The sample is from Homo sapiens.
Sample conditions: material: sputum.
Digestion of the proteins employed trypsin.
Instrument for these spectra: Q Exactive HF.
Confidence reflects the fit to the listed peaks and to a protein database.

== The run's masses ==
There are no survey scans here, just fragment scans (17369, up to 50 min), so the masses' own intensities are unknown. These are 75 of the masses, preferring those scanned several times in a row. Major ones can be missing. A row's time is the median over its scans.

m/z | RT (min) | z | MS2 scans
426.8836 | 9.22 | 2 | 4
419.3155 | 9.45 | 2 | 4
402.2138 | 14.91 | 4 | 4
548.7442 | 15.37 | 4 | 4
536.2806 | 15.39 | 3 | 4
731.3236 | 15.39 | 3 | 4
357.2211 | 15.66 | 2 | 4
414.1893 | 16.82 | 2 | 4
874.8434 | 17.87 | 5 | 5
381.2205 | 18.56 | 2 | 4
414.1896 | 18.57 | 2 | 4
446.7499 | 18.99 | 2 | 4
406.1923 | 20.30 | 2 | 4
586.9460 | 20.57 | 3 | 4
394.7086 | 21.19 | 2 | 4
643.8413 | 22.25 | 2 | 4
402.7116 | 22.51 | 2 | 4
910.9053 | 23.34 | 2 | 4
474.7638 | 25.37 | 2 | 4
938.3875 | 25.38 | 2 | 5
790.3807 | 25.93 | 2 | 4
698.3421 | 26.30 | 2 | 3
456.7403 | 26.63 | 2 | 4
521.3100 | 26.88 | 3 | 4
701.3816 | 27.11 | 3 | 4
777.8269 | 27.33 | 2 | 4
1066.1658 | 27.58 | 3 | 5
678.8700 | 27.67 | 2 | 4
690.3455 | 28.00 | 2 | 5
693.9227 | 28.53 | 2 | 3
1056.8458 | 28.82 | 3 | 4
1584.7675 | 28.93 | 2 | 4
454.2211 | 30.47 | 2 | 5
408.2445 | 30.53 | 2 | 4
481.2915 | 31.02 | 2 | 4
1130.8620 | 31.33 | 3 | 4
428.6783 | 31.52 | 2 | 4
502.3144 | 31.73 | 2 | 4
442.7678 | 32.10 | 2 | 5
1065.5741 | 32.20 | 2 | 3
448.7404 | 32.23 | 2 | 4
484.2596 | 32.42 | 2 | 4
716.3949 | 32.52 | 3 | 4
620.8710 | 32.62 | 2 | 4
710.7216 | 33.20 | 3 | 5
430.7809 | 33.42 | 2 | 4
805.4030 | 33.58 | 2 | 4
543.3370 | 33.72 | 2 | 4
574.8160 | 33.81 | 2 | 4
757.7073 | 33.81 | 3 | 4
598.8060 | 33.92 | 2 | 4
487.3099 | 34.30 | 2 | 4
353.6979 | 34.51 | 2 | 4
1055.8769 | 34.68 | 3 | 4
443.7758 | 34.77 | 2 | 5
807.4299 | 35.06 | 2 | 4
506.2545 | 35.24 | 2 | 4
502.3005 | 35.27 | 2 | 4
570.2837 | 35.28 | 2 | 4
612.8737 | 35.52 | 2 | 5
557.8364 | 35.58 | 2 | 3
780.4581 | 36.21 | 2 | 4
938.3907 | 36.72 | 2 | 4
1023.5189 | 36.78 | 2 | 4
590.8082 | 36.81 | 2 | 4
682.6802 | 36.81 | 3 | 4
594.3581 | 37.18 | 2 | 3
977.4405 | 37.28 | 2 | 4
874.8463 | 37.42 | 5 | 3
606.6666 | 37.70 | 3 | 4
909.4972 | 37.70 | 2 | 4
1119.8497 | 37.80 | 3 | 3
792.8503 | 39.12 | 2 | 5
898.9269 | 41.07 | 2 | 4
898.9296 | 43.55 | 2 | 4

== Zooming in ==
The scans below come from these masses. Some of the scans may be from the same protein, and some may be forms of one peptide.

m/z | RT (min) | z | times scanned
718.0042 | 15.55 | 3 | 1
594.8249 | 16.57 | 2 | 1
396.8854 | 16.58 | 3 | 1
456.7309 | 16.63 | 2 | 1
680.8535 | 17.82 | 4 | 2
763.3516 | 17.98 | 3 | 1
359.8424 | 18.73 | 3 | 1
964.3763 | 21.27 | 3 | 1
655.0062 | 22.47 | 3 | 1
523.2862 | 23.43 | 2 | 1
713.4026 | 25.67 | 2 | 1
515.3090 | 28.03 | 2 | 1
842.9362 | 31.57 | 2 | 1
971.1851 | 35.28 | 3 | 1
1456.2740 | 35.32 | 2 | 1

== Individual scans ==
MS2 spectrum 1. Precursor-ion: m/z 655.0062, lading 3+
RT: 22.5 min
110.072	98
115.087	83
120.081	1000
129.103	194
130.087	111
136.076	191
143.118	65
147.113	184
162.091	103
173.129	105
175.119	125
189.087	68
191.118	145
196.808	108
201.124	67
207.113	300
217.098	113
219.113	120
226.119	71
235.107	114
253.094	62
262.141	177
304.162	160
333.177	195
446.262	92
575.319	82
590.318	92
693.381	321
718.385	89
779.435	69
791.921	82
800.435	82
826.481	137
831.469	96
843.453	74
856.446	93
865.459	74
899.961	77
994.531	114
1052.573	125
Fragment annotation: 120.081: imm F, 207.113: a2+, 333.177: y3+, 129.103: y1-H2O+, 147.113: y1+, 262.141: y2+, 235.107: b2+, 217.098: b2-H2O+, 130.087: y1-NH3+, 856.446: y16-NH3++, 446.262: y4+, 800.435: y15++, 791.921: y15-NH3++
Candidates, best first:
  FSEGRGSRPQ(deam)GPFLIADK - 0.85
Source protein: Matrix metalloproteinase-9 (MMP9, P14780)

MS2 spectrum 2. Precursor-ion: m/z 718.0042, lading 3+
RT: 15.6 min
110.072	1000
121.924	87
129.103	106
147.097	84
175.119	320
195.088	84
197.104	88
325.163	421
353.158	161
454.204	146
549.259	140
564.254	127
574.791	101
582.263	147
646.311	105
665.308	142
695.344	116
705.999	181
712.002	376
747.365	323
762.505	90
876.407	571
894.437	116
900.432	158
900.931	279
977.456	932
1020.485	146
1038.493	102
Fragment annotation: 110.072: imm H, 977.456: y8+, 876.407: y7+, 325.163: a4+, 712.002: prec-H2O+++, 747.365: y6+, 175.119: y1+, 900.931: y16++ M+1, 353.158: b4+, 900.432: y16++, 582.263: b6+, 1020.485: b11-H2O+, 454.204: b5+, 665.308: y12++, 564.254: b6-H2O+, 695.344: b7+, 894.437: b9+, 646.311: y5+, 1038.493: b11+, 195.088: int GH
Candidates, best first:
  TGGHTQIQAGSHTETVEQDR - 0.99
Source protein: Cornulin (CRNN, Q9UBG3)

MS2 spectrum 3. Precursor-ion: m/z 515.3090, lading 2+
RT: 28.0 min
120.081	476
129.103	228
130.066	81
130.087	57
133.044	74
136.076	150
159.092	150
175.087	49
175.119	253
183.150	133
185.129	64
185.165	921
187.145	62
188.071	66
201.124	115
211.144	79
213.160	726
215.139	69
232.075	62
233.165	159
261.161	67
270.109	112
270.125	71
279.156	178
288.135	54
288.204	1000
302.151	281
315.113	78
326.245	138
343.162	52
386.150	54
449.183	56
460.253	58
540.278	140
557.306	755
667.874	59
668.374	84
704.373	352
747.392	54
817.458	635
Fragment annotation: 288.204: y2+, 185.165: a2+, 557.306: y5+, 213.160: b2+, 817.458: y7+, 120.081: imm F, 704.373: y6+, 302.151: int FPG, 175.119: y1+, 279.156: y5++, 233.165: int LF-CO, 540.278: y5-NH3+, 326.245: b3+, 270.109: int PGD, 261.161: int LF, 460.253: y4+
Candidates, best first:
  LVLFPGDLR - 0.99
Source protein: Matrix metalloproteinase-9 (MMP9, P14780)

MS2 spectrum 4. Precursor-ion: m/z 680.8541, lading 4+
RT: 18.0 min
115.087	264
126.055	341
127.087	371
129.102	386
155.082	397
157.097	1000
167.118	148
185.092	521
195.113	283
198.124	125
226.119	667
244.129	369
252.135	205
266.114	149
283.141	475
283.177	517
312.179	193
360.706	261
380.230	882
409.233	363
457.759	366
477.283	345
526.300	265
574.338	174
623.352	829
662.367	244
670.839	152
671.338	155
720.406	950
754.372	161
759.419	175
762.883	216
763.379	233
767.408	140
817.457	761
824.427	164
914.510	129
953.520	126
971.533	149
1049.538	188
Fragment annotation: no assignments
Candidates, best first: unknown

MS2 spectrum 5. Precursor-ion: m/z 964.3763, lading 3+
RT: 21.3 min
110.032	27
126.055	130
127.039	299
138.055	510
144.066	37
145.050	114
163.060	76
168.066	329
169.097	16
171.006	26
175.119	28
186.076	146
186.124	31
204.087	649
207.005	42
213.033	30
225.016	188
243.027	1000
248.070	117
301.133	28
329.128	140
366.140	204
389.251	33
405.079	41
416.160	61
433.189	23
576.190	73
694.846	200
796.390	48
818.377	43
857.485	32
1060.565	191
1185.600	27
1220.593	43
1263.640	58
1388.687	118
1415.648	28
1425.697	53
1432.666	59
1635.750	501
Fragment annotation: no assignments
Candidates, best first: none found

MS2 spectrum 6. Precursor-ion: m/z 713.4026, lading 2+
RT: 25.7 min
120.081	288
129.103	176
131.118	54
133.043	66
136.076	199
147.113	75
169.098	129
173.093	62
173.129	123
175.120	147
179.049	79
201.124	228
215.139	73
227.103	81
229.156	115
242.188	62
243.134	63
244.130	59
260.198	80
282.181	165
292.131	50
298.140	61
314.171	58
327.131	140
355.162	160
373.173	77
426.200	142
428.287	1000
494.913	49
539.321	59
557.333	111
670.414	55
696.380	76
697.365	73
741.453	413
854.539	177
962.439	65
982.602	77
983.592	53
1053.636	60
Fragment annotation: 428.287: y4+, 741.453: y7+, 201.124: int VT, 854.539: y8+, 129.103: y1-H2O+, 282.181: int PAL, 355.162: b4-H2O+, 426.200: b5-H2O+, 169.098: int PA, 173.129: int VT-CO, 557.333: y5+, 227.103: int Q(deam)P, 260.198: y2+, 373.173: b4+, 982.602: y9+, 147.113: y1+, 215.139: int LQ(deam)-CO, 243.134: int LQ(deam), 173.093: int TA, 242.188: y2-H2O+, 298.140: int Q(deam)PA, 1053.636: y10+, 244.130: a3+, 314.171: int ALQ(deam), 670.414: y6+
Candidates, best first:
  GDVTAQIALQ(deam)PALK - 0.99
Source protein: Superoxide dismutase [Mn], mitochondrial (SOD2, P04179)

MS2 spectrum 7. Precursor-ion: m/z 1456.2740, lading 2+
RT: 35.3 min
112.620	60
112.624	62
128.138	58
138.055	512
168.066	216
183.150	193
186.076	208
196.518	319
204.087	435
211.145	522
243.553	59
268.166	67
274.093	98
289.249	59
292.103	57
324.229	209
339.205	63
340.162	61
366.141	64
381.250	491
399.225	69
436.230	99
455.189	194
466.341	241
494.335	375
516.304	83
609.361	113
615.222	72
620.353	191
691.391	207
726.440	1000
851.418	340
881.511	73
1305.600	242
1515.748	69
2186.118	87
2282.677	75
Fragment annotation: 726.440: y7+, 381.250: int GLIP, 494.335: int PLLGI, 851.418: b8+, 1305.600: b12+, 324.229: int LIP, 691.391: b7+, 455.189: int PNQD, 620.353: b6+, 609.361: int PLLGID, 436.230: b4+, 2186.118: b21+, 516.304: y5+, 1515.748: b14+, 399.225: int LGID, 339.205: int PLQ, 340.162: int PNQ
Candidates, best first:
  GHLQIAAC(cam)PNQDPLQGTTGLIPLLGIDV - 0.90
Source protein: Superoxide dismutase [Mn], mitochondrial (SOD2, P04179)

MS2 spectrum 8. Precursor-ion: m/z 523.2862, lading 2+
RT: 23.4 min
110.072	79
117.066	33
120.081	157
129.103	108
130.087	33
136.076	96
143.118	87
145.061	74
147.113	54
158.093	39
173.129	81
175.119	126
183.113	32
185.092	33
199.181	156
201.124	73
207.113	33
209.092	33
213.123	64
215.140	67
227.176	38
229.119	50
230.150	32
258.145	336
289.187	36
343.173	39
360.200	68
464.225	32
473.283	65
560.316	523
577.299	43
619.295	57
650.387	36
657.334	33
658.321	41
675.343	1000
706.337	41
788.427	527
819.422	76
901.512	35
Fragment annotation: 675.343: y6+, 788.427: y7+, 560.316: y5+, 258.145: b3+, 199.181: int LI-CO, 175.119: y1+, 173.129: int SL-CO, 145.061: b2+, 201.124: int SL, 360.200: y3+, 473.283: y4+, 229.119: int ID, 658.321: y6-NH3+, 343.173: y3-NH3+, 158.093: y1-NH3+, 227.176: int LI, 901.512: y8+, 657.334: y6-H2O+, 117.066: a2+, 230.150: a3+, 183.113: int SL-H2O
Candidates, best first:
  SGLIDSLNAR - 0.99
Source protein: Choline transporter-like protein 4 (SLC44A4, Q53GD3)

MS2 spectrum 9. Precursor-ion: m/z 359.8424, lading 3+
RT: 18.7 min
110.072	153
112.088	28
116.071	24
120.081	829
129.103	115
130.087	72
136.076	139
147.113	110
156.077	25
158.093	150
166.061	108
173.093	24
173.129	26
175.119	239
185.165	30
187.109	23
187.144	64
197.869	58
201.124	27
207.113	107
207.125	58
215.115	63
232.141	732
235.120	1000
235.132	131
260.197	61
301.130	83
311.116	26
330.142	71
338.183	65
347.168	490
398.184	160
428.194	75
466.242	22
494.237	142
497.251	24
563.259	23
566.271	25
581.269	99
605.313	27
Fragment annotation: 235.120: b2+, 120.081: imm F, 232.141: y2+, 347.168: y3+, 175.119: y1+, 398.184: b3+, 110.072: imm H, 158.093: y1-NH3+, 494.237: y4+, 136.076: imm Y, 581.269: y5+, 301.130: int HY, 330.142: y3-NH3+, 215.115: y2-NH3+, 207.125: a2+, 112.088: imm R-NH3, 566.271: b5-H2O+, 497.251: b4+, 563.259: y5-H2O+, 187.109: int VS
Candidates, best first:
  PHYVSFDGR - 0.99
Source protein: IgGFc-binding protein (FCGBP, Q9Y6R7)

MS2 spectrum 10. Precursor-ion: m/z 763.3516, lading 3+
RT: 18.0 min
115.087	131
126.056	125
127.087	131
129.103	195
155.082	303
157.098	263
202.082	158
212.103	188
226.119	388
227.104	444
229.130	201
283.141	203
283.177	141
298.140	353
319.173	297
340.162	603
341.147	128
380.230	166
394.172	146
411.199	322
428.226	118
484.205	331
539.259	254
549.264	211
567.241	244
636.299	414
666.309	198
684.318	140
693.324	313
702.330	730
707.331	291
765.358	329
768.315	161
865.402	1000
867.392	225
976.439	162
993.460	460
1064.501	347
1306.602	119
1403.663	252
Fragment annotation: 865.402: y9+, 702.330: y15++, 340.162: int PGGQ, 993.460: y10+, 227.104: int PE, 636.299: y6+, 298.140: int PEA, 1064.501: y11+, 484.205: int PEAGE, 411.199: int PGGQA, 693.324: y15-H2O++, 155.082: int PG, 319.173: y3+, 707.331: y7+, 539.259: int PGGQAQ, 1403.663: y15+, 867.392: b9-H2O+, 549.264: y5+, 212.103: int NP, 976.439: y10-NH3+, 768.315: b8-H2O+, 202.082: b2+, 127.087: int PG-CO, 341.147: int NPE, 1306.602: y14+
Candidates, best first:
  SNPEAGETVPGGQAQTGASTESGR - 0.90
Source protein: Cornulin (CRNN, Q9UBG3)

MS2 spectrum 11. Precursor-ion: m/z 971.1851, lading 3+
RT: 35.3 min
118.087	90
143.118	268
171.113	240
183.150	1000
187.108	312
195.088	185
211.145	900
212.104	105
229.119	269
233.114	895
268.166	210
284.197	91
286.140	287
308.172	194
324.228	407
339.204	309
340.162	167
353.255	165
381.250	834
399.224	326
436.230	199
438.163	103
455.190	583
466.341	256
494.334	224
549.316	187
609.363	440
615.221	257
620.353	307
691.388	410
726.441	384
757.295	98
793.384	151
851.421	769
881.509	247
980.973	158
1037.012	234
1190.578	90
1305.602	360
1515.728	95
The same neutral mass as scan 7, at another charge and at about the same time. Shared peaks include scan 7's b4+, b6+, b7+, b8+, b12+, b14+ and y7+.
Fragment annotation: 233.114: y2+, 381.250: int GLIP, 851.421: b8+, 455.190: int PNQD, 609.363: int PLLGID, 691.388: b7+, 324.228: int LIP, 726.441: y7+, 1305.602: b12+, 399.224: int LGID, 339.204: int PLQ, 620.353: b6+, 286.140: int GID, 1037.012: b20++, 494.334: int PLLGI, 436.230: b4+, 308.172: b3+, 549.316: b5+, 195.088: b2+, 340.162: int PNQ, 1515.728: b14+, 284.197: int GLI, 118.087: y1+, 1190.578: b11+
Candidates, best first:
  GHLQIAAC(cam)PNQDPLQGTTGLIPLLGIDV - 0.99
Source protein: Superoxide dismutase [Mn], mitochondrial (SOD2, P04179)

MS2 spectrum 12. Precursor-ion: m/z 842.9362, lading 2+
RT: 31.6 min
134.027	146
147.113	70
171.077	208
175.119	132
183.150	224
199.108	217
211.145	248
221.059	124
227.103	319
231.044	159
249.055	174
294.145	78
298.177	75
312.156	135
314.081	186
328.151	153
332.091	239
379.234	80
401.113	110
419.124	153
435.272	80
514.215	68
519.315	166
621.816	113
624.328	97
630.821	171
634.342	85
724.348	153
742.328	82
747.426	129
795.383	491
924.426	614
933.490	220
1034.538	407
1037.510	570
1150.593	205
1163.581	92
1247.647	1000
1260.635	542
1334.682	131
Fragment annotation: 1260.635: y12+, 1034.538: y10+, 933.490: y9+, 630.821: y12++, 519.315: y5+, 328.151: int PET, 312.156: b3+, 747.426: y7+, 621.816: y12-H2O++, 1163.581: y11+, 634.342: y6+, 294.145: b3-H2O+, 298.177: int SLP, 147.113: y1+, 514.215: int PETGE
Candidates, best first:
  (pyro)-QLSLPETGELDSATLK - 0.99
Source protein: Matrix metalloproteinase-9 (MMP9, P14780)

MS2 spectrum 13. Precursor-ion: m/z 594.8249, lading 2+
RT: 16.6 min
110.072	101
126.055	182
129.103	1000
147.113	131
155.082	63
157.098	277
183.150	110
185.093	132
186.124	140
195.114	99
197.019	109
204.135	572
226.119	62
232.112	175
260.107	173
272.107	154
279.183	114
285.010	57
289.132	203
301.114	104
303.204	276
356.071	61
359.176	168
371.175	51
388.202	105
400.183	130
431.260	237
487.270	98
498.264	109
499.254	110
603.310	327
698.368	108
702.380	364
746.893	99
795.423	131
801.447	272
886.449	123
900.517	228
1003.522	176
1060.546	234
Fragment annotation: 129.103: y1-H2O+, 204.135: y2+, 702.380: y8+, 603.310: y7+, 157.098: int VG, 303.204: y3+, 801.447: y9+, 431.260: y5+, 1060.546: y11+, 900.517: y10+, 289.132: b2+, 232.112: int C(cam)V-CO, 260.107: int C(cam)V, 359.176: int C(cam)VV, 272.107: b2-NH3+, 186.124: y2-H2O+, 147.113: y1+, 886.449: b9+, 388.202: b3+, 301.114: int GDGA, 487.270: b4+, 371.175: b3-NH3+
Candidates, best first:
  KC(cam)VVVGDGAVGK - 0.99
Source protein: Ras-related C3 botulinum toxin substrate 2 (RAC2, P15153) (or a close relative)

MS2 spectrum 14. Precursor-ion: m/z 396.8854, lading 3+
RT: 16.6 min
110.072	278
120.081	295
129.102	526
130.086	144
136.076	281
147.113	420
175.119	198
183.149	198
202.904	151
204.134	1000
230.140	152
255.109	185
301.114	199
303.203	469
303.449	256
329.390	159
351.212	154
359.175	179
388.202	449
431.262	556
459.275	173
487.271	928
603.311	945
The same neutral mass as scan 13, in a different charge state and at about the same time. Recurring here: that scan's b3+, b4+, y1+, y2+, y3+, y5+ and y7+.
Fragment annotation: 204.134: y2+, 603.311: y7+, 487.271: b4+, 431.262: y5+, 129.102: y1-H2O+, 303.203: y3+, 388.202: b3+, 147.113: y1+, 301.114: int GDGA, 359.175: int C(cam)VV, 459.275: a4+, 130.086: y1-NH3+
Candidates, best first:
  KC(cam)VVVGDGAVGK - 0.99
Source protein: Ras-related C3 botulinum toxin substrate 2 (RAC2, P15153) (or a close relative)

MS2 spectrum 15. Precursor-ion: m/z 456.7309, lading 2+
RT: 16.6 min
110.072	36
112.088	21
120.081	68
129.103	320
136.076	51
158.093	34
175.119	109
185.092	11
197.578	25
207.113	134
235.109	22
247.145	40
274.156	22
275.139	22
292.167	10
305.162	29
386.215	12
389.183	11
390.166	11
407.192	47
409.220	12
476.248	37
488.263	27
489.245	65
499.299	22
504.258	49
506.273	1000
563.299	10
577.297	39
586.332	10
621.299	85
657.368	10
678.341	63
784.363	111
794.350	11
Fragment annotation: 506.273: y4+, 207.113: int SF-CO, 784.363: y6+, 175.119: y1+, 621.299: y5+, 120.081: imm F, 489.245: y4-NH3+, 136.076: imm Y, 407.192: b3+, 158.093: y1-NH3+, 305.162: y2-NH3+, 488.263: y4-H2O+, 275.139: b2-NH3+, 235.109: int SF, 274.156: b2-H2O+, 112.088: imm R-NH3, 409.220: y3+, 185.092: int PS, 389.183: b3-H2O+, 390.166: b3-NH3+, 292.167: b2+
Candidates, best first:
  KYDPSFR - 0.99
Source protein: Choline transporter-like protein 4 (SLC44A4, Q53GD3)

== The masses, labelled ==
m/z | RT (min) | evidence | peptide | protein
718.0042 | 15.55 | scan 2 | TGGHTQIQAGSHTETVEQDR | CRNN
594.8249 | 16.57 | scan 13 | KC(cam)VVVGDGAVGK | RAC2 (or a close relative)
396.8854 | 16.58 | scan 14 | KC(cam)VVVGDGAVGK | RAC2 (or a close relative)
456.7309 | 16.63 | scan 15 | KYDPSFR | SLC44A4
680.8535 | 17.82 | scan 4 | unlabelled | -
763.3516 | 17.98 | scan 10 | SNPEAGETVPGGQAQTGASTESGR | CRNN
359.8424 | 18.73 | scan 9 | PHYVSFDGR | FCGBP
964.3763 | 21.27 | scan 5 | unlabelled | -
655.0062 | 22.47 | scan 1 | FSEGRGSRPQ(deam)GPFLIADK | MMP9
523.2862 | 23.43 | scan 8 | SGLIDSLNAR | SLC44A4
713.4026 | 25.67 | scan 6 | GDVTAQIALQ(deam)PALK | SOD2
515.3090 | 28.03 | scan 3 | LVLFPGDLR | MMP9
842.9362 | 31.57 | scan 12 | (pyro)-QLSLPETGELDSATLK | MMP9
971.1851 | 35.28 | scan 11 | GHLQIAAC(cam)PNQDPLQGTTGLIPLLGIDV | SOD2
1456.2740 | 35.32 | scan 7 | GHLQIAAC(cam)PNQDPLQGTTGLIPLLGIDV | SOD2

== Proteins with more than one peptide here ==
- Scans 1, 3 and 12: 3 peptides of Matrix metalloproteinase-9 (MMP9, P14780). These scans cover residues 28-36, 77-92 and 542-559 of its 707 residues.
- Scans 2 and 10: 2 peptides of Cornulin (CRNN, Q9UBG3). These scans cover residues 343-362 and 391-414 of its 495 residues.
- Scans 6, 7 and 11: 2 peptides of Superoxide dismutase [Mn], mitochondrial (SOD2, P04179). These scans cover residues 76-89 and 157-184 of its 222 residues.
- Scans 8 and 15: 2 peptides of Choline transporter-like protein 4 (SLC44A4, Q53GD3). These scans cover residues 18-24 and 206-215 of its 710 residues.